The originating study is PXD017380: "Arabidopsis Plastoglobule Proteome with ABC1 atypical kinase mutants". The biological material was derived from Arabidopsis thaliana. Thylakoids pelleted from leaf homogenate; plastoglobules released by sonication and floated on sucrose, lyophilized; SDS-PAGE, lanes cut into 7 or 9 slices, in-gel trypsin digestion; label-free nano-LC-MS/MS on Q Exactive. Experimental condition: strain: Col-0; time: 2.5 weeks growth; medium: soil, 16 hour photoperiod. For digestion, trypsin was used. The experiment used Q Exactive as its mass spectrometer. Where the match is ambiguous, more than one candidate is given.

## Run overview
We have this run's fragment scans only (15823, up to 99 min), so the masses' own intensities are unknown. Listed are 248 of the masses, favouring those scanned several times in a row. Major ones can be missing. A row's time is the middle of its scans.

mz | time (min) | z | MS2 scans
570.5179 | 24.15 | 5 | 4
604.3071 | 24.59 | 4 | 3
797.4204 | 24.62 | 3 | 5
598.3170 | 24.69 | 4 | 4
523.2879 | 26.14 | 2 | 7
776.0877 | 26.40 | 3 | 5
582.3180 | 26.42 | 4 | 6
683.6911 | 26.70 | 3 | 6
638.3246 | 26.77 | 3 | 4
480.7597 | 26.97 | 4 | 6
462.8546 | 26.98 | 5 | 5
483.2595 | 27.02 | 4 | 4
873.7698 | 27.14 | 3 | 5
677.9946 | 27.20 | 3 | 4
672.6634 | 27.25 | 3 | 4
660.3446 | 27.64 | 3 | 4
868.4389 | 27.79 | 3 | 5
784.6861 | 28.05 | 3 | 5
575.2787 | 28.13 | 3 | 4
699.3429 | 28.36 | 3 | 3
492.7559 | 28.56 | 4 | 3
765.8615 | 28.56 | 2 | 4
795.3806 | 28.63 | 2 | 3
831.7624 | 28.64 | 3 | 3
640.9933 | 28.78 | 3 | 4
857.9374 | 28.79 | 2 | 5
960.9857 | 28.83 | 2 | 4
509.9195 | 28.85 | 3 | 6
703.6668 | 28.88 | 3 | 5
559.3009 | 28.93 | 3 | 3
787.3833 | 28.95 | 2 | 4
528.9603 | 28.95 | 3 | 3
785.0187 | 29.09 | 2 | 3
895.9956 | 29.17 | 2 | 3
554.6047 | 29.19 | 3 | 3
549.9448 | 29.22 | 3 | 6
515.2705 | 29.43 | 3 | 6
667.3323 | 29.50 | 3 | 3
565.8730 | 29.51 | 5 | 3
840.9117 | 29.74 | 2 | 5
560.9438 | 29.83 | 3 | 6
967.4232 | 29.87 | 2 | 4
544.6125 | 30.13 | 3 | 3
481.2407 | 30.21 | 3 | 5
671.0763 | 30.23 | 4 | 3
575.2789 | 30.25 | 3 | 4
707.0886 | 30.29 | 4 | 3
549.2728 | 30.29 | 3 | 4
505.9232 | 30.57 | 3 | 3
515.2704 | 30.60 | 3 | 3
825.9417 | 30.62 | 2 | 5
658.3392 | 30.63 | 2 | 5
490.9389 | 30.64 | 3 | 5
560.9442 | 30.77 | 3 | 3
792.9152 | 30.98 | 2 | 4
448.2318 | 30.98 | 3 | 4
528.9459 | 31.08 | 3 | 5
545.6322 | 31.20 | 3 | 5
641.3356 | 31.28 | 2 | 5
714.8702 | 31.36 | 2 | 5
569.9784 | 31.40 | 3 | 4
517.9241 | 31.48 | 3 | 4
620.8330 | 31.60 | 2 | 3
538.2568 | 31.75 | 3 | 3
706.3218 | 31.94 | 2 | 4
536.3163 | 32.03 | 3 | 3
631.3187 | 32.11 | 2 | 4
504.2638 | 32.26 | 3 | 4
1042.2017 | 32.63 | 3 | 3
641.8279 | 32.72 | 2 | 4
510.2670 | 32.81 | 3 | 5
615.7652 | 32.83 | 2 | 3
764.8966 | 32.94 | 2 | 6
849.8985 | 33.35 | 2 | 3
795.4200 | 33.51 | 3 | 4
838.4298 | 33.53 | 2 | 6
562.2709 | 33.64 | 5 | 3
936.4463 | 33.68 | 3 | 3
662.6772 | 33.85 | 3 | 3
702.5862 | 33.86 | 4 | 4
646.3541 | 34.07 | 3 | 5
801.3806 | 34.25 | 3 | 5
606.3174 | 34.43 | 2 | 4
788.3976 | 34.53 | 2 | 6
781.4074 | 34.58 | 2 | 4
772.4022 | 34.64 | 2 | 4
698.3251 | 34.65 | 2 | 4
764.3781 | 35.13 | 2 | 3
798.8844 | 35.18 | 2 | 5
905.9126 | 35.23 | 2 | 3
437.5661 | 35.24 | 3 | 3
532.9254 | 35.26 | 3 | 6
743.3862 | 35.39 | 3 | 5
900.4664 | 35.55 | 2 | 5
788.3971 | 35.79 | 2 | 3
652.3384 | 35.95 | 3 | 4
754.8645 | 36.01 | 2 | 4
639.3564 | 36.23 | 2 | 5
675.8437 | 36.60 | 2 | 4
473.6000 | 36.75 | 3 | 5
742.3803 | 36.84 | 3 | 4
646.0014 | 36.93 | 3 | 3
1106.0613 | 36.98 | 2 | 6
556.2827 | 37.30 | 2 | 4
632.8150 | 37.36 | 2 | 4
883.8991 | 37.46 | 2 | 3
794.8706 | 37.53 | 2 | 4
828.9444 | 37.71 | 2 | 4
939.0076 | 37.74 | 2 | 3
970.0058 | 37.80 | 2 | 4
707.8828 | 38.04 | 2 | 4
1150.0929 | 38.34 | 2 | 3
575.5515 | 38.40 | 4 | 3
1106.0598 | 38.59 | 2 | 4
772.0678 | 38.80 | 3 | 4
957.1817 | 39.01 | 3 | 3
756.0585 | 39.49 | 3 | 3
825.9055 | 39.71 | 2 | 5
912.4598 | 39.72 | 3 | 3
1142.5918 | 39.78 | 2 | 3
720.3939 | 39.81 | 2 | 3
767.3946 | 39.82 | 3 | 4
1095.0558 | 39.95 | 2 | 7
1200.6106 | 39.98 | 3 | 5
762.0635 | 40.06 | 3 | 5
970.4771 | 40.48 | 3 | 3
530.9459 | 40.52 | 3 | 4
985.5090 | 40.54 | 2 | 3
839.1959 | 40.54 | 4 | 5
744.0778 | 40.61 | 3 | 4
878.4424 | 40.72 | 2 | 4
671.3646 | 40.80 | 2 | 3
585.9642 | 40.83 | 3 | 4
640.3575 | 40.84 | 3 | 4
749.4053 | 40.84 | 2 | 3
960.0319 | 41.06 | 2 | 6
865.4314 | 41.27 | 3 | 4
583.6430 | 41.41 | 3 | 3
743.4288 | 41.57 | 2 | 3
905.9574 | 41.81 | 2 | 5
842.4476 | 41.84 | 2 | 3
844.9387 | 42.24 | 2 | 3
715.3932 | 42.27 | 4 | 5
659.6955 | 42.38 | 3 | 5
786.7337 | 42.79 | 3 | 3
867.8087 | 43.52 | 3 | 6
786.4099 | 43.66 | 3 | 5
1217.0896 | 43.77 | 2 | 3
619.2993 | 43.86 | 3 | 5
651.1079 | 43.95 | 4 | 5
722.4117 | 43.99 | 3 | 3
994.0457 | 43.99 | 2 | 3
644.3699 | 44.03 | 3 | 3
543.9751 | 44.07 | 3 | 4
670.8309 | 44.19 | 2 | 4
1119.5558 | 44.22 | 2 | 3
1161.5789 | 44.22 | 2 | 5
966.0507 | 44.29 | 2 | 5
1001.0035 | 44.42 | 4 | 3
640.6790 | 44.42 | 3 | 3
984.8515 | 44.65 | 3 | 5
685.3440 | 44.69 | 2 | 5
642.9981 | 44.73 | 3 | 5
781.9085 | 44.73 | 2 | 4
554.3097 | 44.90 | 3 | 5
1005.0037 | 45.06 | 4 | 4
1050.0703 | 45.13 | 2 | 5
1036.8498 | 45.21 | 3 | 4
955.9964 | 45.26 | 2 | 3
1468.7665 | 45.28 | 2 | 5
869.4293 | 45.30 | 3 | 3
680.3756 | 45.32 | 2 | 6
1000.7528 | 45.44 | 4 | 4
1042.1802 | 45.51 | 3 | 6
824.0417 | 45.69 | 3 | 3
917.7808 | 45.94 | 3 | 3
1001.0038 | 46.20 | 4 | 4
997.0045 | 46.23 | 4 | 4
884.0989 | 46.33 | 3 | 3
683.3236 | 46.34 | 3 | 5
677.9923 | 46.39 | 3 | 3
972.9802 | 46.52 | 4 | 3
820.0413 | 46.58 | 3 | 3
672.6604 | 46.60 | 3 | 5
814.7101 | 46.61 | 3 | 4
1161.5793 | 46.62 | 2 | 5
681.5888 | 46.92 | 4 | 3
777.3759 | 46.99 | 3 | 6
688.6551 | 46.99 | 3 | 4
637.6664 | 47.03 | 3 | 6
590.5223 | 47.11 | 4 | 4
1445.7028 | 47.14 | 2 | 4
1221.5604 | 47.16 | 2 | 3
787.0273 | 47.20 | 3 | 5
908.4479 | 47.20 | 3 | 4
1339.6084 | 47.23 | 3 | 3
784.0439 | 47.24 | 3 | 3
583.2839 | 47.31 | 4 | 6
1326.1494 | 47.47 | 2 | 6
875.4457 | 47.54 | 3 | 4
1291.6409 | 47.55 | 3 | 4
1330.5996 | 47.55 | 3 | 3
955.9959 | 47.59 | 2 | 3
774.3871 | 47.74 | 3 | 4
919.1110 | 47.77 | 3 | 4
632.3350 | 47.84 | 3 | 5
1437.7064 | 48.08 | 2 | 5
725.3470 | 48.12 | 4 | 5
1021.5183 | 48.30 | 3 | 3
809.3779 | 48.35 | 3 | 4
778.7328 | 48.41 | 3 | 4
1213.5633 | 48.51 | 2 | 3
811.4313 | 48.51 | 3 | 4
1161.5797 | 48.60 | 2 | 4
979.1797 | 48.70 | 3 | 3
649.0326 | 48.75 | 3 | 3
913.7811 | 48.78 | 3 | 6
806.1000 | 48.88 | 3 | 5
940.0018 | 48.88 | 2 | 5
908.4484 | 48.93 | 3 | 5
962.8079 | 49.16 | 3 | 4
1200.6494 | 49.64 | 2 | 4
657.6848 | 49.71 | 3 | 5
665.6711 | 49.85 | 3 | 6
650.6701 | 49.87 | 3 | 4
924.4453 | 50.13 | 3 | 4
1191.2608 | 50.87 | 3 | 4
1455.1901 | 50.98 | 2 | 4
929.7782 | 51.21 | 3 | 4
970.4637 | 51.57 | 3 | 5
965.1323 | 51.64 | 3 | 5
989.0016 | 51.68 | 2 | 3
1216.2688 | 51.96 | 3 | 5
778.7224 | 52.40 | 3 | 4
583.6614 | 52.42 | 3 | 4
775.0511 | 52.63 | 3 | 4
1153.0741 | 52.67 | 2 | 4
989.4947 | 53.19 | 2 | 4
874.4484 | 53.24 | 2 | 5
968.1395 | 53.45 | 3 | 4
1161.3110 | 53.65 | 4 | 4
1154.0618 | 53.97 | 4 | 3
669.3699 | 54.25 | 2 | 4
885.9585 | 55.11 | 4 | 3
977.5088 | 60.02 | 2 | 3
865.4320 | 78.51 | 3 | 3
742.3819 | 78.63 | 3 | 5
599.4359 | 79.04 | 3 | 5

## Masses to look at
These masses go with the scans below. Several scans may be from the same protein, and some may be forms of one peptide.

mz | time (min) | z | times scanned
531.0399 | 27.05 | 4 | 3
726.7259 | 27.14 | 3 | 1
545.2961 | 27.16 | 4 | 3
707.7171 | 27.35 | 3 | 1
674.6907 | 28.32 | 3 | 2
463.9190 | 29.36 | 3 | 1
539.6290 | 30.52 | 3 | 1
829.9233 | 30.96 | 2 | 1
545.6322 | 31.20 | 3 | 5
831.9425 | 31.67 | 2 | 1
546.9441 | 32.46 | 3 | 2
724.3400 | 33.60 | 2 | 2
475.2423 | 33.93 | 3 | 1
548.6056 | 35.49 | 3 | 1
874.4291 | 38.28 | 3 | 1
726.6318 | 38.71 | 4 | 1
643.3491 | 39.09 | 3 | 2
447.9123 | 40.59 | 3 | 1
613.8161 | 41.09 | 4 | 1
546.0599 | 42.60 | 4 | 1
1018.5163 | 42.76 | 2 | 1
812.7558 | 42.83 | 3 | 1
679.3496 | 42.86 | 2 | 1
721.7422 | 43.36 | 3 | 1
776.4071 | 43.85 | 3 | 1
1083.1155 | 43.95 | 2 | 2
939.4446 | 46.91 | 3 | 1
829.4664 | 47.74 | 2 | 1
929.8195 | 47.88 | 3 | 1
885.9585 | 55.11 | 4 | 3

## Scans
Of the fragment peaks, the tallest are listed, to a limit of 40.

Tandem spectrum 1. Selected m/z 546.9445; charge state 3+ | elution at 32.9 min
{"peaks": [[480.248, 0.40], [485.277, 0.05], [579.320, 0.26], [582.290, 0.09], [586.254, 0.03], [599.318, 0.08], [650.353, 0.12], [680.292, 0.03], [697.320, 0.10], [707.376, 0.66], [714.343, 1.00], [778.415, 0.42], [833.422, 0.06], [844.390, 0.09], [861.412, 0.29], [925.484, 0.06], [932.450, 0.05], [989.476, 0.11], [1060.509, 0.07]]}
Proposed peptides:
#1 KLENNDFAGAVFEGK (0.99)
Peak identities: 714.34 [b6]; 707.38 [y7]; 778.42 [y8]; 480.25 [y4]; 861.41 [b7]; 579.32 [y5]; 650.35 [y6]; 989.48 [b9]; 697.32 [b6-NH3]; 582.29 [b5-NH3]; 844.39 [b7-NH3]; 599.32 [b5]; 1060.51 [b10]; 925.48 [y9]; 833.42 [a7]; 932.45 [b8]; 485.28 [b4]

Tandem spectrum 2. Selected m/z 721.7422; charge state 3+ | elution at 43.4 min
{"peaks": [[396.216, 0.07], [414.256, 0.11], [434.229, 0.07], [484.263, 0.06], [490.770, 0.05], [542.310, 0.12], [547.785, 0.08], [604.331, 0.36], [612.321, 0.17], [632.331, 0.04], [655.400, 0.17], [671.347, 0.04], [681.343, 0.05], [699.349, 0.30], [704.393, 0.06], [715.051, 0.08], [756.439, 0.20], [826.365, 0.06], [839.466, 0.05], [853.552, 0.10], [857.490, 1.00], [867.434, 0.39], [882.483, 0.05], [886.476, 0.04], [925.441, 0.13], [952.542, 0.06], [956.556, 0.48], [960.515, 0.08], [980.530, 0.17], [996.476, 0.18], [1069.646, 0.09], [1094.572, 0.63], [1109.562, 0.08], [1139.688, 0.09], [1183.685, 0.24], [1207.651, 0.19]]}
Proposed peptides: none found

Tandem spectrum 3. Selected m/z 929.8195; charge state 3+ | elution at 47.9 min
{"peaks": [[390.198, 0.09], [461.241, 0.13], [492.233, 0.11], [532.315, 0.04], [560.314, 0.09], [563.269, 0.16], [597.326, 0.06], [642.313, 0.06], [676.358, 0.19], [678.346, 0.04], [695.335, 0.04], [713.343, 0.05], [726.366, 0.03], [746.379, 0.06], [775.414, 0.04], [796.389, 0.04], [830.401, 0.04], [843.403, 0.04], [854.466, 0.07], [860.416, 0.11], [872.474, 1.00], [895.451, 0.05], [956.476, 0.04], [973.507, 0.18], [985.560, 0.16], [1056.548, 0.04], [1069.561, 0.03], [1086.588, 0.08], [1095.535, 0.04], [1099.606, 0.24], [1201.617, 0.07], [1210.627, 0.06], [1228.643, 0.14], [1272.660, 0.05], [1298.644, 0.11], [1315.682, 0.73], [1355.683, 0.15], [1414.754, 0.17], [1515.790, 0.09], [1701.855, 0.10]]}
Proposed peptides:
#1 FIEAVGENILDATVSENLPVLATDEK (0.99)
Peak identities: 872.47 [y8]; 1315.68 [y12]; 1099.61 [y10]; 676.36 [y6]; 973.51 [b9]; 1414.75 [y13]; 985.56 [y9]; 563.27 [y5]; 1355.68 [b13-H2O]; 1228.64 [y11]; 461.24 [b4]; 492.23 [y4]; 1298.64 [y12-NH3]; 860.42 [b8]; 1701.86 [y16]; 560.31 [b5]; 1515.79 [y14]; 390.20 [b3]; 1086.59 [b10]; 854.47 [y8-H2O]; 1201.62 [b11]; 597.33 [internal PVLATD]; 1210.63 [y11-H2O]; 746.38 [b7]; 1272.66 [b12]; 532.32 [a5]; 843.40 [b8-NH3]; 956.48 [b9-NH3]; 775.41 [y7]; 1069.56 [b10-NH3]

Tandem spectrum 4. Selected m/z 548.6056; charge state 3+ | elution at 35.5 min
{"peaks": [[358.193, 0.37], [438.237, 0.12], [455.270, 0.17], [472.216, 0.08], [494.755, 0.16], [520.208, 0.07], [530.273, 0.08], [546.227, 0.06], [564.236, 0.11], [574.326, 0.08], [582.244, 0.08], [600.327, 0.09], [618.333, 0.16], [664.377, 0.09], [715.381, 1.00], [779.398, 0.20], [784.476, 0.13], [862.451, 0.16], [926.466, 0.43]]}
Proposed peptides:
#1 STYETVTFPYNPPK (0.90)
Peak identities: 715.38 [y6]; 358.19 [y6^2]; 455.27 [y4]; 618.33 [y5]; 862.45 [y7]; 438.24 [y4-NH3]; 564.24 [b5-H2O]; 582.24 [b5]

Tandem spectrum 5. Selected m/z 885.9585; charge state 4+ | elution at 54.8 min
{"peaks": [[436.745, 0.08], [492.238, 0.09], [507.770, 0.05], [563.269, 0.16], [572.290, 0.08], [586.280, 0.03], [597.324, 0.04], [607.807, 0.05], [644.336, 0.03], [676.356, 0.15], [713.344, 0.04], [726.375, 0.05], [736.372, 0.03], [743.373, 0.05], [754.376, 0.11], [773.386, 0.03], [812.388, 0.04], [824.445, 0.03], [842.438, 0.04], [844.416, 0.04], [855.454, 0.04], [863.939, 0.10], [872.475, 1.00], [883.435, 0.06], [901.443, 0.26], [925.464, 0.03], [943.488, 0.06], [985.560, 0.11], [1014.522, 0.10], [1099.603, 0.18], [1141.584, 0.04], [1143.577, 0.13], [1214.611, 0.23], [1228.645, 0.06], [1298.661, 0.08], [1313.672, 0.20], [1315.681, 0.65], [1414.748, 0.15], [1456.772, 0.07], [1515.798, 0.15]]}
Compared with scan 3, the neutral mass is about 753.37 Da heavier. The peaks in common include that scan's y6, y8, y9, y10, y11, y12, y13 and y14. Moved by the same mass: scan 3's b3 to 1143.58 (b12 here), b4 to 1214.61 (b13 here), b5 to 1313.67 (b14 here).
Proposed peptides:
#1 EGAITGGPAFIEAVGENILDATVSENLPVLATDEK (0.99)
Peak identities: 872.48 [y8]; 1315.68 [y12]; 901.44 [b10]; 1214.61 [b13]; 1313.67 [b14]; 1099.60 [y10]; 563.27 [y5]; 1414.75 [y13]; 1515.80 [y14]; 676.36 [y6]; 1143.58 [b12]; 985.56 [y9]; 754.38 [b9]; 1014.52 [b11]; 492.24 [y4]; 1298.66 [y12-NH3]; 436.75 [y8^2]; 1228.65 [y11]; 883.44 [b10-H2O]; 855.45 [y8-NH3]; 597.32 [internal PVLATD]; 842.44 [y16-H2O^2]; 736.37 [b9-H2O]; 586.28 [b7]

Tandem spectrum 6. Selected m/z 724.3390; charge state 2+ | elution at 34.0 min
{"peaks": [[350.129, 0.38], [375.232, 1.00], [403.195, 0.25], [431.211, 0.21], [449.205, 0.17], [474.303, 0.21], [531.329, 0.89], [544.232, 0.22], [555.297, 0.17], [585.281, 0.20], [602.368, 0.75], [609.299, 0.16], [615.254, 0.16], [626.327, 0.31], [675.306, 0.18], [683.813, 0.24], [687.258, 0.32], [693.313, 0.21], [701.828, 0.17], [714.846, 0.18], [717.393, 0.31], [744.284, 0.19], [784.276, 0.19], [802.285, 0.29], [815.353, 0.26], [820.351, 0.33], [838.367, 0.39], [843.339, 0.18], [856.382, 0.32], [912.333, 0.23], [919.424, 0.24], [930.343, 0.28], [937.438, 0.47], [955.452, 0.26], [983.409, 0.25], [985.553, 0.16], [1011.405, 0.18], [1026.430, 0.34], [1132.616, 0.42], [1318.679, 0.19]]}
Proposed peptides:
#1 ETYVVDDAGVLSR plus an aluminium ion in place of three protons (+23.958 Da), site not determined (0.90)
Peak identities: 375.23 [y3]; 531.33 [y5]; 602.37 [y6]; 937.44 [y9-H2O]; 838.37 [y8-H2O]; 856.38 [y8]; 717.39 [y7]; 955.45 [y9]; 474.30 [y4]; 609.30 [y11^2]

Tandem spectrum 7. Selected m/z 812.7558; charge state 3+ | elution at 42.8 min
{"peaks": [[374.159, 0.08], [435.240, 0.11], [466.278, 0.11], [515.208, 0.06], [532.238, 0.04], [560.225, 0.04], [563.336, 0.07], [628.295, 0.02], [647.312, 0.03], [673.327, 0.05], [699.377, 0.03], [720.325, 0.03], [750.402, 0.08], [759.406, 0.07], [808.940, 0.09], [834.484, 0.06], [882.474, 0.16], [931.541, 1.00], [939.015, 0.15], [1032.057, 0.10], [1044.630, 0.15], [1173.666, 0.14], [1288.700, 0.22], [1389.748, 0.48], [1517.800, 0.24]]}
Proposed peptides:
#1 GMNAWLFVQTDEIPSAIKPYR (0.99)
Peak identities: 931.54 [y8]; 1389.75 [y12]; 1517.80 [y13]; 1288.70 [y11]; 882.47 [y15^2]; 1044.63 [y9]; 939.02 [y16^2]; 1173.67 [y10]; 466.28 [y8^2]; 435.24 [y3]; 1032.06 [y17^2]; 808.94 [y14^2]; 750.40 [y13-H2O^2]; 759.41 [y13^2]; 563.34 [y4]; 834.48 [y7]; 673.33 [b6]; 560.23 [b5]; 532.24 [a5]

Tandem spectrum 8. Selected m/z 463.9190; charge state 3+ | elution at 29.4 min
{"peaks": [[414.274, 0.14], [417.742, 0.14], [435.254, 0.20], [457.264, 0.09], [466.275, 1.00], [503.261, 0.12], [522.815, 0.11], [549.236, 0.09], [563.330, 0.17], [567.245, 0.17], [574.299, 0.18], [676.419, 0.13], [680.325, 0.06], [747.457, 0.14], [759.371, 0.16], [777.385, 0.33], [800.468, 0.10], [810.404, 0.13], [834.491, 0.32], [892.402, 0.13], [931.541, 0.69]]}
Relative to scan 7, the neutral mass is about 1046.51 Da lighter. The peaks in common include that scan's y4, y7, y8 and y8^2.
Proposed peptides:
#1 TDEIPSAIKPYR (0.99)
Peak identities: 466.28 [y8^2]; 931.54 [y8]; 834.49 [y7]; 563.33 [y4]; 747.46 [y6]; 417.74 [y7^2]; 676.42 [y5]; 522.82 [y9^2]; 457.26 [y8-H2O^2]

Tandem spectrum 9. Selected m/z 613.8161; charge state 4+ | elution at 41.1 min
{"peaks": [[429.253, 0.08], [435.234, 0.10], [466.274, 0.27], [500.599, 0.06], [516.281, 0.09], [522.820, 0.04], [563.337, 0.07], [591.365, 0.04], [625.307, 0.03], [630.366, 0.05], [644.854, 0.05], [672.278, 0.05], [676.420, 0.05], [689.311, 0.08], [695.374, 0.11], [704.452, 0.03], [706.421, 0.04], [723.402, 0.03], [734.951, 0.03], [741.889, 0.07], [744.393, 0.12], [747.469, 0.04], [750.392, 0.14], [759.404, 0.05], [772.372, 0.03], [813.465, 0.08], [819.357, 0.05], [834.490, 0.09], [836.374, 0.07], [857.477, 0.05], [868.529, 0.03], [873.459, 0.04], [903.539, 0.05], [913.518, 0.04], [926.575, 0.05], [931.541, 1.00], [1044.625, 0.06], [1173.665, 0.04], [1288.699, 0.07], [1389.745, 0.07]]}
Compared with scan 7, this peptide measures about 15.99 Da heavier. The peaks in common include scan 7's y7, y8, y8^2, y9, y10, y11, y12 and y13^2. Moved by the same mass: scan 7's b6 to 689.31.
Proposed peptides:
#1 GM(+15.99)NAWLFVQTDEIPSAIKPYR (0.99)
Peak identities: 931.54 [y8]; 466.27 [y8^2]; 750.39 [y13-H2O^2]; 695.37 [y12^2]; 435.23 [y3]; 834.49 [y7]; 689.31 [b6]; 563.34 [y4]; 1288.70 [y11]; 1389.75 [y12]; 836.37 [b7]; 1044.63 [y9]; 676.42 [y5]; 644.85 [y11^2]; 759.40 [y13^2]; 819.36 [b7-NH3]; 672.28 [b6-NH3]; 873.46 [y15-H2O^2]; 1173.67 [y10]; 913.52 [y8-H2O]; 522.82 [y9^2]; 747.47 [y6]

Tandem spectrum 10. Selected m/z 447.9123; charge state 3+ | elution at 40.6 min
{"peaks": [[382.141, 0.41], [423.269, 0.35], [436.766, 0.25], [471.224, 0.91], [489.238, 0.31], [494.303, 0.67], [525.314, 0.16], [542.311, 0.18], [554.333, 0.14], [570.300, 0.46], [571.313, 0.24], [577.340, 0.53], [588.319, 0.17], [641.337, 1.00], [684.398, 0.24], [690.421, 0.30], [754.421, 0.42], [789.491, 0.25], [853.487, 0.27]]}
Proposed peptides:
#1 EVIM(+15.99)VLM(+15.99)AYIK (0.99)
Peak identities: 641.34 [y5]; 471.22 [b4-H2O]; 494.30 [y4]; 577.34 [y5-CH4SO]; 570.30 [b5-H2O]; 754.42 [y6]; 423.27 [y3]; 489.24 [b4]; 690.42 [y6-CH4SO]; 853.49 [y7]; 789.49 [y7-CH4SO]; 588.32 [b5]

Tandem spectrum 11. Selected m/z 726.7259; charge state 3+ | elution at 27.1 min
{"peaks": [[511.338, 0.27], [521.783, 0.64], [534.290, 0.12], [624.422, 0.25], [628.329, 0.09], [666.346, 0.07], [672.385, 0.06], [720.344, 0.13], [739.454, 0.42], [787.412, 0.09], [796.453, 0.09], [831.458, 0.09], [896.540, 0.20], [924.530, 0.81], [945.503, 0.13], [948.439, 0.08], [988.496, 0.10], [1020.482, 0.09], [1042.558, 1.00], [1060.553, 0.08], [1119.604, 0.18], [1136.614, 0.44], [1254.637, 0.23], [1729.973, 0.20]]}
Proposed peptides:
#1 RLVAAIDGQPDPGGPTVK(+57.02)DSK (0.30)
#2 other (0.70)
Peak identities: 1042.56 [y10]; 924.53 [b9]; 521.78 [y10^2]; 1136.61 [b11]; 739.45 [b7]; 511.34 [b5]; 624.42 [b6]; 1254.64 [y12]; 896.54 [a9]; 945.50 [y9]; 534.29 [y4]; 831.46 [y7]

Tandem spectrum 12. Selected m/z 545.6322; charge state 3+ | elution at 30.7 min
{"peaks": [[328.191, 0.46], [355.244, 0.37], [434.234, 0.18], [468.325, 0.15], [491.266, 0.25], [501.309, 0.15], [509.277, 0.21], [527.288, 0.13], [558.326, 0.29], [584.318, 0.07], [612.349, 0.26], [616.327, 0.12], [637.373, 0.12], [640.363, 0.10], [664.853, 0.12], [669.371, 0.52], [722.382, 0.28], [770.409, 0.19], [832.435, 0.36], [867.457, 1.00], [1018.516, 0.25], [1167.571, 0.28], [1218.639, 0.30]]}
Proposed peptides:
#1 LVAAIDGQPDPGGPTVK (0.90)
Peak identities: 867.46 [y9]; 328.19 [y7^2]; 558.33 [y6]; 1167.57 [y12]; 509.28 [internal PGGPTV]; 770.41 [y8]; 434.23 [y9^2]; 468.33 [b5]; 501.31 [y5]; 637.37 [y7-H2O]; 640.36 [b7]
Further peaks fit a co-eluting peptide: STPQSIWYGPDRPK, 3+, precursor 544.61. Ions: 612.35 [y5]; 669.37 [y6]; 832.44 [y7]; 1018.52 [y8]; 1218.64 [y10]

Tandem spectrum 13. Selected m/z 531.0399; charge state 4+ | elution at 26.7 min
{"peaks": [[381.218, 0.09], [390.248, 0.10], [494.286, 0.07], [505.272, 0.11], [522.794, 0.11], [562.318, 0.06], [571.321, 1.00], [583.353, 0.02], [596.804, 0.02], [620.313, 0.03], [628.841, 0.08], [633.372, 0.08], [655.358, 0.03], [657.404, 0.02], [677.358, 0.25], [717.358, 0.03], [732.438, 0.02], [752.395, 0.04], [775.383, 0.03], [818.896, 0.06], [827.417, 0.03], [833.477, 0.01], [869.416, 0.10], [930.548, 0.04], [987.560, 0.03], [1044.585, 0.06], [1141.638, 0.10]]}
Compared with scan 12, the neutral mass is about 486.26 Da heavier. Shifted by that mass, divided by the ion's charge: scan 12's y5 to 987.56 (y9 here), y6 to 1044.59 (y10 here), y7^2 to 571.32 (y11^2 here), y9^2 to 677.36 (y13^2 here).
Proposed peptides:
#1 LVAAIDGQPDPGGPTVKDSKR (0.99)
Peak identities: 571.32 [y11^2]; 677.36 [y13^2]; 505.27 [y4]; 522.79 [y10^2]; 1141.64 [y11]; 390.25 [y3]; 381.22 [y11^3]; 633.37 [y5]; 628.84 [y12^2]; 494.29 [y9^2]; 1044.59 [y10]; 562.32 [y11-H2O^2]; 818.90 [y16-NH3^2]; 930.55 [y8]; 827.42 [y16^2]; 987.56 [y9]; 620.31 [y12-NH3^2]; 583.35 [b6]; 732.44 [y6]; 833.48 [y7]

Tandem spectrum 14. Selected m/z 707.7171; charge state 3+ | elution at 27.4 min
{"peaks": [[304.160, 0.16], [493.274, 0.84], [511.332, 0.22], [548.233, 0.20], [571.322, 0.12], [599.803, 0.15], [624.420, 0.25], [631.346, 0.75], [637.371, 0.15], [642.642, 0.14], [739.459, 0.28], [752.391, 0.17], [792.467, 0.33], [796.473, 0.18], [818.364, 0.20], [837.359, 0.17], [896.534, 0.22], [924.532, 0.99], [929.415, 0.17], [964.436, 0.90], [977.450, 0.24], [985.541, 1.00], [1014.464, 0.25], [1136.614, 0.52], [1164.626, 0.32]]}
Proposed peptides:
#1 RLVAAIDGQPDPGGPTVKDSK (0.90)
Peak identities: 985.54 [y10]; 924.53 [b9]; 493.27 [y10^2]; 1136.61 [b11]; 739.46 [b7]; 624.42 [b6]; 511.33 [b5]; 896.53 [a9]; 796.47 [b8]

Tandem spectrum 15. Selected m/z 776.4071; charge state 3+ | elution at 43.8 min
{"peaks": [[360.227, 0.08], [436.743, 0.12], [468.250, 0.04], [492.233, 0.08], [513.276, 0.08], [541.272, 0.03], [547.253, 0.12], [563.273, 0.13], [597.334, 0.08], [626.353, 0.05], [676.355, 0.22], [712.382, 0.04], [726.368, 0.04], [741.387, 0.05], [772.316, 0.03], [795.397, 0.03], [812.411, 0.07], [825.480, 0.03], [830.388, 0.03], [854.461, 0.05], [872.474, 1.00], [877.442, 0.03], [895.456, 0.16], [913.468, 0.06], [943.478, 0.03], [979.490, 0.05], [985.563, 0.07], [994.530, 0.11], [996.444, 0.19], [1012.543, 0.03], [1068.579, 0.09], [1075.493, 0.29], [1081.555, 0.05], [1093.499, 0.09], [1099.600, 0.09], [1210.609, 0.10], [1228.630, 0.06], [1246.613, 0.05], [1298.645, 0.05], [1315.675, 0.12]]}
Against scan 3, this peptide measures about 460.24 Da lighter. Shared peaks include scan 3's y4, y5, y6, y8, y9, y10 and y12. Shifted by that mass: scan 3's b9 to 513.28 (b5 here), b10 to 626.35 (b6 here), b11 to 741.39 (b7 here), b12 to 812.41 (b8 here).
Proposed peptides:
#1 VGENILDATVSENLPVLATDEK (0.99)
Peak identities: 872.47 [y8]; 676.36 [y6]; 895.46 [b9-H2O]; 563.27 [y5]; 1315.68 [y12]; 436.74 [y8^2]; 994.53 [b10-H2O]; 1210.61 [b12-H2O]; 1099.60 [y10]; 492.23 [y4]; 513.28 [b5]; 985.56 [y9]; 812.41 [b8]; 913.47 [b9]; 1228.63 [b12]; 854.46 [y8-H2O]; 1298.65 [y12-NH3]; 1081.56 [b11-H2O]; 626.35 [b6]; 741.39 [b7]; 1012.54 [b10]; 795.40 [b8-NH3]

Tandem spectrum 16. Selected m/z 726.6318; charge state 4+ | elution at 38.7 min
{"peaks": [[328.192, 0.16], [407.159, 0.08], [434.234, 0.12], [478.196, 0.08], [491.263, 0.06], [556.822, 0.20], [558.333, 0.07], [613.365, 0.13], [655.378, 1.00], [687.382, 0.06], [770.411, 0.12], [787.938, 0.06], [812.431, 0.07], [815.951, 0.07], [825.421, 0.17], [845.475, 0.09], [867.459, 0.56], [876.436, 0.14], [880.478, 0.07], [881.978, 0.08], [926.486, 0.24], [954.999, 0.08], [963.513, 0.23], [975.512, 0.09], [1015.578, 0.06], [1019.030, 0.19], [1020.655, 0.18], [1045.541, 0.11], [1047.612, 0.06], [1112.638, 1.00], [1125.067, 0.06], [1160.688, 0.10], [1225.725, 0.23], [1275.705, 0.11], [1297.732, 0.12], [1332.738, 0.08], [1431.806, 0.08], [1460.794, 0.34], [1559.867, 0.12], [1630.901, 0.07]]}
Compared with scan 12, the neutral mass is about 1268.62 Da heavier. Recurring here: that scan's y6, y7^2, y8, y9 and y9^2.
Proposed peptides:
#1 YNEAVYSSAKRLVAAIDGQPDPGGPTVK (0.90)
Peak identities: 655.38 [y7]; 867.46 [y9]; 926.49 [b17^2]; 1019.03 [b19^2]; 328.19 [y7^2]; 770.41 [y8]; 434.23 [y9^2]; 478.20 [b4]; 955.00 [b18^2]; 407.16 [b3]; 558.33 [y6]; 812.43 [b15^2]; 1125.07 [b21^2]

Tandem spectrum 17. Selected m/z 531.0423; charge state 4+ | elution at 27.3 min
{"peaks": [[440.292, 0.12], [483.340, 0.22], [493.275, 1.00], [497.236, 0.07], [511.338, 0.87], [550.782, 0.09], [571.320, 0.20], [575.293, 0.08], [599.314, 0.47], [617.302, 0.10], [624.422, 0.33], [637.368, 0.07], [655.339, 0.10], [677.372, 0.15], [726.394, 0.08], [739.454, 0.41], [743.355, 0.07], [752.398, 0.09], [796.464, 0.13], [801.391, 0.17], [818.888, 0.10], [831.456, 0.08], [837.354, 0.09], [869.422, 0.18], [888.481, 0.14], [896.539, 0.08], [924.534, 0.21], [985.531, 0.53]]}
Same neutral mass as scan 14, in a different charge state and at about the same time. Shared peaks include scan 14's b5, b6, b7, b8, b9, y10 and y10^2.
Proposed peptides:
#1 RLVAAIDGQPDPGGPTVKDSK (0.99)
Peak identities: 493.28 [y10^2]; 511.34 [b5]; 985.53 [y10]; 599.31 [y12^2]; 739.45 [b7]; 624.42 [b6]; 483.34 [a5]; 924.53 [b9]; 677.37 [y6]; 888.48 [y9]; 796.46 [b8]; 440.29 [b4]; 550.78 [y11^2]; 896.54 [a9]; 831.46 [y8]

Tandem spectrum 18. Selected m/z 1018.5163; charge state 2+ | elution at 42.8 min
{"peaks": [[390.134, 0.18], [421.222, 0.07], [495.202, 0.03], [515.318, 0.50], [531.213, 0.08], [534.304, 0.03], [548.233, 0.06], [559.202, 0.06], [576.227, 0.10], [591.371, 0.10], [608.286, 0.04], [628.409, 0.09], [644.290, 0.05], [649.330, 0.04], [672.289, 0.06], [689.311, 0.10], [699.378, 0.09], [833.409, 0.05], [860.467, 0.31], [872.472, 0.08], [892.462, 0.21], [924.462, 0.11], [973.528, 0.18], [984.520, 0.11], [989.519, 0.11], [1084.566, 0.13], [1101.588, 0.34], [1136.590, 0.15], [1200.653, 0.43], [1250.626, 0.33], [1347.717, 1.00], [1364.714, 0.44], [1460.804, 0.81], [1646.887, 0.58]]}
Compared with scan 9, this peptide measures about 416.22 Da lighter. The peaks in common include scan 9's b6. Moved by the same mass: that scan's y8 to 515.32 (y5 here), y9 to 628.41 (y6 here), y11 to 872.47 (y8 here), y12 to 973.53 (y9 here).
Proposed peptides:
#1 GM(+15.99)NAWLFVQTDEIPSAIK (0.98)
Peak identities: 1347.72 [y12]; 1460.80 [y13]; 1646.89 [y14]; 515.32 [y5]; 1200.65 [y11]; 1101.59 [y10]; 973.53 [y9]; 1084.57 [y10-NH3]; 689.31 [b6]; 576.23 [b5]; 628.41 [y6]; 872.47 [y8]; 559.20 [b5-NH3]; 672.29 [b6-NH3]; 548.23 [a5]

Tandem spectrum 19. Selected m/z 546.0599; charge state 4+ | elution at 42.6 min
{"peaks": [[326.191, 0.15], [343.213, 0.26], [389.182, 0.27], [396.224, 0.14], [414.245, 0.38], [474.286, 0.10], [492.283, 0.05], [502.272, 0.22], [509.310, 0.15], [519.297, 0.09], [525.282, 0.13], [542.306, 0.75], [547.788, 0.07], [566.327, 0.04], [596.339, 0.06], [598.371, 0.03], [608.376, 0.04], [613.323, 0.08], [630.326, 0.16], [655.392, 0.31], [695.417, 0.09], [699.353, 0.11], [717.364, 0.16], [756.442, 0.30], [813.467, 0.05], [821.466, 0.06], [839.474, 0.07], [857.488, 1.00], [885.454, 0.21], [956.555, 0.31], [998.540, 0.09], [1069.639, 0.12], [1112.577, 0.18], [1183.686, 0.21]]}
Proposed peptides:
#1 M(+15.99)LGALQSPAINLVTTLQAPAR (0.99)
Peak identities: 857.49 [y8]; 542.31 [y5]; 414.25 [y4]; 655.39 [y6]; 956.56 [y9]; 756.44 [y7]; 389.18 [b4]; 343.21 [y3]; 502.27 [b5]; 1183.69 [y11]; 885.45 [b9]; 1112.58 [b11]; 630.33 [b6]; 717.36 [b7]; 509.31 [internal PAINL]; 396.22 [internal PAIN]; 525.28 [y5-NH3]; 1069.64 [y10]; 699.35 [b7-H2O]; 998.54 [b10]; 839.47 [y8-H2O]; 608.38 [internal PAINLV]

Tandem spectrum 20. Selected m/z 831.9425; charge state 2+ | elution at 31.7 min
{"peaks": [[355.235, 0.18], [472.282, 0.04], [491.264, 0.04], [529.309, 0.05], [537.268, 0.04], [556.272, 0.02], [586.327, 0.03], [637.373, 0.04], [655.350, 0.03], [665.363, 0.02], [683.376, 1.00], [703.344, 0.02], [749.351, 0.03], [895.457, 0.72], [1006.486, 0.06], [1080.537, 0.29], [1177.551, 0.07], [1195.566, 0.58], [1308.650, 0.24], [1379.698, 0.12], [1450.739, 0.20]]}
Compared with scan 12, this peptide measures about 28.00 Da heavier. Moved by the same mass: scan 12's y5 to 529.31, y6 to 586.33, y9 to 895.46, y12 to 1195.57.
Proposed peptides:
#1 LVAAIDGQPDPGGPT(+27.99)VK (0.85)
#2 other (0.15)
Peak identities: 683.38 [y7]; 895.46 [y9]; 1195.57 [y12]; 1080.54 [y11]; 1308.65 [y13]; 1450.74 [y15]; 355.24 [b4]; 1379.70 [y14]; 1177.55 [y12-H2O]; 1006.49 [y10-NH3]; 529.31 [y5]; 537.27 [internal PGGPT(+27.99)V]; 472.28 [y4]; 586.33 [y6]; 665.36 [y7-H2O]

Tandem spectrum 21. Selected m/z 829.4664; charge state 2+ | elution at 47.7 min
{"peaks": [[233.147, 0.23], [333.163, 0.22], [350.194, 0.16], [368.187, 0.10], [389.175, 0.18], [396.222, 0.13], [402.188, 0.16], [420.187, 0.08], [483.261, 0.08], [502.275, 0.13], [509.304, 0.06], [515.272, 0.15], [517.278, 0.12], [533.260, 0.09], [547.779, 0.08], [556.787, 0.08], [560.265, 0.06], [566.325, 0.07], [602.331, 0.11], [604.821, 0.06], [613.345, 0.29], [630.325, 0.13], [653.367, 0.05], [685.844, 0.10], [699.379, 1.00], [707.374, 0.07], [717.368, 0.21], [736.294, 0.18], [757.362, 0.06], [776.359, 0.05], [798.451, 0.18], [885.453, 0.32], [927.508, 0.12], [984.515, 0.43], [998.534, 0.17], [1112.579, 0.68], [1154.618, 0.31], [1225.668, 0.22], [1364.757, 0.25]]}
Against scan 19, this peptide measures about 523.29 Da lighter. Recurring here: that scan's b5, b6, b7, b9, b10 and b11. Shifted by that mass: scan 19's y7 to 233.15 (y2 here).
Proposed peptides:
#1 M(+15.99)LGALQSPAINLVTTL (0.99)
Peak identities: 1112.58 [b11]; 885.45 [b9]; 233.15 [y2]; 1225.67 [b12]; 717.37 [b7]; 998.53 [b10]; 630.33 [b6]; 502.28 [b5]; 602.33 [a6]; 653.37 [b7-CH4SO]

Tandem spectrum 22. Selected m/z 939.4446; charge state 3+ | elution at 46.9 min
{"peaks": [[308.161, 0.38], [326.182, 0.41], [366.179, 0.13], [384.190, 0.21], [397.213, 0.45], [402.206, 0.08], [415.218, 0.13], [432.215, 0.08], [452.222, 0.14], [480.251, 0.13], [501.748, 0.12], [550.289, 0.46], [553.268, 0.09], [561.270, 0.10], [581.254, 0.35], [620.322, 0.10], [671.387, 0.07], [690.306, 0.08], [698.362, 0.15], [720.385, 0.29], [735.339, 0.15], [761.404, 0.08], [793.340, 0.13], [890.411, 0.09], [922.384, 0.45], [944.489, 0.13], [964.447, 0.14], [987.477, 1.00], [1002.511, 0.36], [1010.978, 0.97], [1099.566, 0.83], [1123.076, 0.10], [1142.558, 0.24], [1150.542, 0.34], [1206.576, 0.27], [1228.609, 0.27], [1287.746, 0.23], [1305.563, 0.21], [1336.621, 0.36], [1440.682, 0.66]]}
Proposed peptides:
#1 ADAFEYADQVLEKWYPSIEEGNNK (0.90)
Peak identities: 987.48 [y9]; 1336.62 [y11]; 1150.54 [y10]; 1206.58 [y20^2]; 561.27 [y5]; 890.41 [y8]; 432.22 [y4]; 690.31 [y6]; 402.21 [y7^2]

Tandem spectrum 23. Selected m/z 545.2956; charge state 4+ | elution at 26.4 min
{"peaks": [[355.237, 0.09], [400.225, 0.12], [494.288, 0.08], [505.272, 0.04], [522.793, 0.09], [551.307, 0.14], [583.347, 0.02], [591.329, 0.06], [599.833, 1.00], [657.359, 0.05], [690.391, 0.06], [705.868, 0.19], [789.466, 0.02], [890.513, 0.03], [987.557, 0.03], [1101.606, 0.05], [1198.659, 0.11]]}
Against scan 13, this peptide measures about 57.02 Da heavier. Shared peaks include scan 13's b6 and y4. Moved by the same mass, divided by the ion's charge: scan 13's y5 to 690.39, y6 to 789.47, y7 to 890.51, y8 to 987.56, y9^2 to 522.79.
Proposed peptides:
#1 LVAAIDGQPDPGGPTVK(+57.02)DSKR (0.80)
#2 LVAAIDGQPDPGGPTVKDSK(+57.02)R (0.05)
Peak identities under the best match: 599.83 [y11^2]; 705.87 [y13^2]; 551.31 [y10^2]; 400.23 [y11^3]; 1198.66 [y11]; 355.24 [b4]; 522.79 [y9^2]; 494.29 [y8^2]; 690.39 [y5]; 591.33 [y11-NH3^2]; 1101.61 [y10]; 505.27 [y4]; 987.56 [y8]; 890.51 [y7]; 789.47 [y6]; 583.35 [b6]

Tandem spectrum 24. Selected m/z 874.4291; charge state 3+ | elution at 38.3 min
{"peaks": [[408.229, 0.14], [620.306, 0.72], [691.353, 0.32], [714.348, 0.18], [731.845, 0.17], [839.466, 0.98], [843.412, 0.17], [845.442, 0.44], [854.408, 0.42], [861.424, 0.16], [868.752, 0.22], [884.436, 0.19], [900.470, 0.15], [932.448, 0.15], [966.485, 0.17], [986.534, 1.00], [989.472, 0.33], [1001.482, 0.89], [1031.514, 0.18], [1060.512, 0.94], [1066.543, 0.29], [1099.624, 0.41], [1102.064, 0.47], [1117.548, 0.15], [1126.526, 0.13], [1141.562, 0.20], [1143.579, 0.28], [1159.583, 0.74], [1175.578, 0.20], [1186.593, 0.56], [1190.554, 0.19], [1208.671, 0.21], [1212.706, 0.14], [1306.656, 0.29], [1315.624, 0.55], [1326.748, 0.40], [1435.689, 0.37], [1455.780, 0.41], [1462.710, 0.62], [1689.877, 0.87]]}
Compared with scan 1, the neutral mass is about 982.45 Da heavier. The peaks in common include scan 1's b6, b7, b8, b9 and b10. Shifted by that mass: that scan's y4 to 1462.71 (y12 here).
Proposed peptides:
#1 KLENNDFAGAVFEGKFYAPDNFK (0.99)
Peak identities: 1060.51 [b10]; 1001.48 [y8]; 1159.58 [b11]; 620.31 [y5]; 1462.71 [y12]; 1186.59 [y10]; 1315.62 [y11]; 854.41 [y7]; 1435.69 [b13]; 989.47 [b9]; 691.35 [y6]; 1306.66 [b12]; 868.75 [p-NH3^3]; 1141.56 [b11-H2O]; 884.44 [b16^2]; 1190.55 [y21^2]; 714.35 [b6]; 731.85 [y12^2]; 843.41 [b7-H2O]; 861.42 [b7]; 932.45 [b8]; 408.23 [y3]

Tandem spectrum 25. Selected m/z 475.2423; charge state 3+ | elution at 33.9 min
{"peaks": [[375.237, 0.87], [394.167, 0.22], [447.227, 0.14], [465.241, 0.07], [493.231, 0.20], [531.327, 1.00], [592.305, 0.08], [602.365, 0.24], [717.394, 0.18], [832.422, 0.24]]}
Against scan 6, the neutral mass is about 23.96 Da lighter. Shared peaks include scan 6's y3, y5, y6 and y7. Shifted by that mass: that scan's y8 to 832.42.
Proposed peptides:
#1 ETYVVDDAGVLSR (0.99)
Peak identities: 531.33 [y5]; 375.24 [y3]; 602.37 [y6]; 832.42 [y8]; 394.17 [b3]; 493.23 [b4]; 717.39 [y7]; 592.31 [b5]; 465.24 [a4]

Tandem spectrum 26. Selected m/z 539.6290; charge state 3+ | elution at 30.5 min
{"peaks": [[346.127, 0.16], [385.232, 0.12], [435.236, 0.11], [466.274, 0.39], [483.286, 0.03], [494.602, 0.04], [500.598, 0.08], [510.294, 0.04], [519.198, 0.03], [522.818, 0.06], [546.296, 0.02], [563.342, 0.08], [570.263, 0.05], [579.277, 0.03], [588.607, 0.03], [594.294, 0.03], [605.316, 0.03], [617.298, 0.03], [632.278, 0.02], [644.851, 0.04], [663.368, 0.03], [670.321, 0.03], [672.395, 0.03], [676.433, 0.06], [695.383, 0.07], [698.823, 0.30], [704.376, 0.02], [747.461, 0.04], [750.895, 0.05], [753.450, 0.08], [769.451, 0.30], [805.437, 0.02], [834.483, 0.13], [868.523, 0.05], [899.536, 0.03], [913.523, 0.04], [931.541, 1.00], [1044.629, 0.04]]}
Relative to scan 8, this peptide measures about 227.13 Da heavier. Recurring here: scan 8's y4, y6, y7, y8, y8^2 and y9^2.
Proposed peptides:
#1 VQTDEIPSAIKPYR (0.99)
Peak identities: 931.54 [y8]; 466.27 [y8^2]; 346.13 [internal TDE]; 834.48 [y7]; 435.24 [y3]; 563.34 [y4]; 695.38 [y12^2]; 522.82 [y9^2]; 750.90 [y13-NH3^2]; 747.46 [y6]; 1044.63 [y9]; 913.52 [y8-H2O]; 644.85 [y11^2]; 546.30 [y4-NH3]

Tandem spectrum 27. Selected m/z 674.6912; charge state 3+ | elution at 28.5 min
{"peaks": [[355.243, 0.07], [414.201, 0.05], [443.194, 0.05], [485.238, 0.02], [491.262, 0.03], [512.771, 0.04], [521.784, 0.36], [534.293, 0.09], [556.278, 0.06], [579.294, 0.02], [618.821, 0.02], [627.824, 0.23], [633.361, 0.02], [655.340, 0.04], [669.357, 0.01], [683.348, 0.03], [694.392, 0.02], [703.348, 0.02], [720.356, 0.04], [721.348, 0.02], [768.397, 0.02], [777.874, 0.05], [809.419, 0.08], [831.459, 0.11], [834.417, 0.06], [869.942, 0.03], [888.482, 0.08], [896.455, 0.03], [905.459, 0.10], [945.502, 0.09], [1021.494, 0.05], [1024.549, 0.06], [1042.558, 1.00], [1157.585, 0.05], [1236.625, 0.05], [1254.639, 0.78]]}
Against scan 13, this peptide measures about 99.08 Da lighter. Shifted by that mass: that scan's y5 to 534.29 (y4 here), y6 to 633.36 (y5 here), y8 to 831.46 (y7 here), y9 to 888.48 (y8 here), y10 to 945.50 (y9 here).
Proposed peptides:
#1 LVAAIDGQPDPGGPTVK(+57.02)DSK (0.60)
#2 LVAAIDGQPDPGGPTVKDSK(+57.02) (0.05)
#3 LVAAIDGQPDPGGPTVKD(+57.02)SK (0.05)
#4 other (0.30)
Peak identities under the best match: 1042.56 [y10]; 1254.64 [y12]; 521.78 [y10^2]; 627.82 [y12^2]; 831.46 [y7]; 905.46 [y18^2]; 945.50 [y9]; 534.29 [y4]; 888.48 [y8]; 834.42 [y16^2]; 1024.55 [y10-H2O]; 1157.59 [y11]; 1236.63 [y12-H2O]; 777.87 [y15^2]; 414.20 [internal IDGQ]; 720.36 [y14^2]; 512.77 [y10-H2O^2]; 869.94 [y17^2]; 896.46 [y18-H2O^2]; 683.35 [y13-NH3^2]; 633.36 [y5]; 579.29 [y11^2]; 618.82 [y12-H2O^2]

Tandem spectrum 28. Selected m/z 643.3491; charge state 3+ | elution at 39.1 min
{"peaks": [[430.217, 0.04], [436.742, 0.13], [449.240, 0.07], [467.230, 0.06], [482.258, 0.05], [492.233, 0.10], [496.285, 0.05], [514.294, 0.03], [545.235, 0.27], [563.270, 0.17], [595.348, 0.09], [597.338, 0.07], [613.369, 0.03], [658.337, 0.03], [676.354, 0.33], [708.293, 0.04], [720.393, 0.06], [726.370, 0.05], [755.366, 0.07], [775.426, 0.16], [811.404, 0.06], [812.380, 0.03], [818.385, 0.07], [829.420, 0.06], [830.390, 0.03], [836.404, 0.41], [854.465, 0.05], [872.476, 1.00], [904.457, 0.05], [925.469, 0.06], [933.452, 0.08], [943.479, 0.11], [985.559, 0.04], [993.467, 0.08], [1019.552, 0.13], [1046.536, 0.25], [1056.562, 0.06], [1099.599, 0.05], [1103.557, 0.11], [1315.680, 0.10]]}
Compared with scan 15, the neutral mass is about 399.17 Da lighter. Shared peaks include scan 15's y4, y5, y6, y8, y8^2, y9, y10 and y12. Moved by the same mass: that scan's b9 to 514.29 (b5 here).
Proposed peptides:
#1 ILDATVSENLPVLATDEK (0.99)
Peak identities: 872.48 [y8]; 676.35 [y6]; 563.27 [y5]; 775.43 [y7]; 436.74 [y8^2]; 943.48 [b9]; 492.23 [y4]; 1315.68 [y12]; 595.35 [b6-H2O]; 1056.56 [b10]; 925.47 [b9-H2O]; 1099.60 [y10]; 854.47 [y8-H2O]; 985.56 [y9]; 514.29 [b5]

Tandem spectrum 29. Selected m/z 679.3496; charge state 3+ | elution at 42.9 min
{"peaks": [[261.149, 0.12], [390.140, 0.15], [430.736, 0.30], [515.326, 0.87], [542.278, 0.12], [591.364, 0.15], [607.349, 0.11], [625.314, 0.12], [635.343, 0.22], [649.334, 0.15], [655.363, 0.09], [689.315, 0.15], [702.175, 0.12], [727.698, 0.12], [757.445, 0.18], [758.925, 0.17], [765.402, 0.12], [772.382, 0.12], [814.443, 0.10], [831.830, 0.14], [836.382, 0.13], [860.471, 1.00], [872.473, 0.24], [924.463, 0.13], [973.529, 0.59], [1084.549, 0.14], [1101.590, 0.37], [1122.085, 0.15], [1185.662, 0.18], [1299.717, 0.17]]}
The same neutral mass as scan 18, in a different charge state and at about the same time. Shared peaks include scan 18's b6, y5, y8, y9 and y10.
Proposed peptides:
#1 GM(+15.99)NAWLFVQTDEIPSAIK (0.80)
#2 GMNAW(+15.99)LFVQTDEIPSAIK (0.10)
Peak identities under the best match: 515.33 [y5]; 973.53 [y9]; 1101.59 [y10]; 872.47 [y8]; 757.45 [y7]; 390.14 [b4]; 689.32 [b6]; 1084.55 [y10-NH3]; 836.38 [b7]; 625.31 [b6-CH4SO]; 772.38 [b7-CH4SO]

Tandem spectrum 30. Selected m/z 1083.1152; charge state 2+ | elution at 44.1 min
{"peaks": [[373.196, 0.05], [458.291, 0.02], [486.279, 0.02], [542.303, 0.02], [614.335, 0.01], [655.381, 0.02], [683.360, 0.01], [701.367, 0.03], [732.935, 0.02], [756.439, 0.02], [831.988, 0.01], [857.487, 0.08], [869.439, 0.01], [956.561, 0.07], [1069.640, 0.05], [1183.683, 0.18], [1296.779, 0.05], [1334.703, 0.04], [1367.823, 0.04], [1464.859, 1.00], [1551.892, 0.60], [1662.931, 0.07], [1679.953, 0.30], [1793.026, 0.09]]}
Relative to scan 19, this peptide measures about 15.99 Da lighter. The peaks in common include that scan's y5, y7, y8, y9, y10 and y11. Moved by the same mass: scan 19's b4 to 373.20, b5 to 486.28, b6 to 614.34, b7 to 701.37.
Proposed peptides:
#1 MLGALQSPAINLVTTLQAPAR (0.99)
Peak identities: 1464.86 [y14]; 1551.89 [y15]; 1679.95 [y16]; 1183.68 [y11]; 1793.03 [y17]; 857.49 [y8]; 956.56 [y9]; 1662.93 [y16-NH3]; 1296.78 [y12]; 373.20 [b4]; 1069.64 [y10]; 1367.82 [y13]; 701.37 [b7]; 756.44 [y7]; 486.28 [b5]; 542.30 [y5]; 732.94 [y14^2]; 614.34 [b6]; 683.36 [b7-H2O]

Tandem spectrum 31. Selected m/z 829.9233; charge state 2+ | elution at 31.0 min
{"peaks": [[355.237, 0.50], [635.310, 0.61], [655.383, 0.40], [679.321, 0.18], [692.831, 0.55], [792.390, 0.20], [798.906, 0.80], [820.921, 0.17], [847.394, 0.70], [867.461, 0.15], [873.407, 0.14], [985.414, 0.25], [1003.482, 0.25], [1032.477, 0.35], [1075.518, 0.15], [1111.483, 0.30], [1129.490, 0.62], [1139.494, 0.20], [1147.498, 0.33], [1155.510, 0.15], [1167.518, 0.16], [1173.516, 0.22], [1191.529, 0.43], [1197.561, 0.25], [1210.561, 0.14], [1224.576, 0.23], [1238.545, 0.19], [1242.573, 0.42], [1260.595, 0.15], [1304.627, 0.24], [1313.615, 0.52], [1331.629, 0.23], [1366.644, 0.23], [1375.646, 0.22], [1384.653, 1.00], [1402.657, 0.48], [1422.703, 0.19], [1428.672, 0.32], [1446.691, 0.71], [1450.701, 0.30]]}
Proposed peptides:
#1 LVAAIDGQPDPGGPTVK, carrying an aluminium ion in place of three protons (+23.958 Da) at an undetermined site (0.40)
#2 other (0.60)
Peak identities: 1446.69 [y15]; 355.24 [b4]; 1191.53 [y12]; 655.38 [y7]; 1428.67 [y15-H2O]; 1197.56 [b13-H2O]; 1304.63 [y13]; 1375.65 [y14]; 1173.52 [y12-H2O]; 792.39 [b8]; 679.32 [y14-H2O^2]; 820.92 [p-H2O^2]; 867.46 [y9]

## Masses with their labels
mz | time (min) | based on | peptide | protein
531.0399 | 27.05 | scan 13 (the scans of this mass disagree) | LVAAIDGQPDPGGPTVKDSKR | At1g54780
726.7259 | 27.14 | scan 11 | RLVAAIDGQPDPGGPTVK(+57.02)DSK (only a guess) | At1g54780, if the peptide is right
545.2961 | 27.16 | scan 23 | LVAAIDGQPDPGGPTVK(+57.02)DSKR (site uncertain) | At1g54780
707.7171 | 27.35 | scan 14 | RLVAAIDGQPDPGGPTVKDSK | At1g54780
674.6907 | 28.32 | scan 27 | LVAAIDGQPDPGGPTVK(+57.02)DSK (uncertain) | At1g54780, if the peptide is right
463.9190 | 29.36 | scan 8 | TDEIPSAIKPYR | RPL10
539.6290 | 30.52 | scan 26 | VQTDEIPSAIKPYR | RPL10
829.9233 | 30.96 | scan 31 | LVAAIDGQPDPGGPTVK plus an aluminium ion in place of three protons (+23.958 Da), site not determined (only a guess) | At1g54780, if the peptide is right
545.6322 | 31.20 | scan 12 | LVAAIDGQPDPGGPTVK | At1g54780
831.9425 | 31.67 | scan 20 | LVAAIDGQPDPGGPT(+27.99)VK | At1g54780
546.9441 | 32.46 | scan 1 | KLENNDFAGAVFEGK | RPL10
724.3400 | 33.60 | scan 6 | ETYVVDDAGVLSR with an aluminium ion in place of three protons (+23.958 Da); the site is not settled | At1g54780
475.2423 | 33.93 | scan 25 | ETYVVDDAGVLSR | At1g54780
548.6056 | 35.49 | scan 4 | STYETVTFPYNPPK | Uncharacterized protein (A0A384KXG3)
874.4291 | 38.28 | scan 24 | KLENNDFAGAVFEGKFYAPDNFK | RPL10
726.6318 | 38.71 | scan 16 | YNEAVYSSAKRLVAAIDGQPDPGGPTVK | At1g54780
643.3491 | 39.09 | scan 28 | ILDATVSENLPVLATDEK | At1g54780
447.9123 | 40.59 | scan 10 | EVIM(+15.99)VLM(+15.99)AYIK | RPL10
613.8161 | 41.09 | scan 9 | GM(+15.99)NAWLFVQTDEIPSAIKPYR | RPL10
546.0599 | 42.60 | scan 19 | M(+15.99)LGALQSPAINLVTTLQAPAR | RPL10
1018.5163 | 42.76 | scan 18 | GM(+15.99)NAWLFVQTDEIPSAIK | RPL10
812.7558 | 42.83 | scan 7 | GMNAWLFVQTDEIPSAIKPYR | RPL10
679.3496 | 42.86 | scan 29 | GM(+15.99)NAWLFVQTDEIPSAIK (site uncertain) | RPL10
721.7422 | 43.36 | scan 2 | unknown | -
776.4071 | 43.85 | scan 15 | VGENILDATVSENLPVLATDEK | At1g54780
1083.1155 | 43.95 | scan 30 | MLGALQSPAINLVTTLQAPAR | RPL10
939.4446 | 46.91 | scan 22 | ADAFEYADQVLEKWYPSIEEGNNK | At1g54780
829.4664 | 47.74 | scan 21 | M(+15.99)LGALQSPAINLVTTL | RPL10
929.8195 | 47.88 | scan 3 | FIEAVGENILDATVSENLPVLATDEK | At1g54780
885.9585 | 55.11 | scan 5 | EGAITGGPAFIEAVGENILDATVSENLPVLATDEK | At1g54780

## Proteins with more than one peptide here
- Scans 1, 7, 8, 9, 10, 18, 19, 21, 24, 26, 29 and 30: 9 peptides of Large ribosomal subunit protein uL10c (RPL10, Q9FY50). These scans cover residues 117-137, 144-166 and 181-212 of its 220 residues.
- Scans 3, 5, 6, 12, 13, 14, 15, 16, 17, 20, 22, 23, 25 and 28: 10 peptides of UPF0603 protein At1g54780, chloroplastic (At1g54780, Q9ZVL6). These scans cover residues 97-109, 142-165 and 176-242 of its 285 residues. Scans 11, 27 and 31 may belong here too.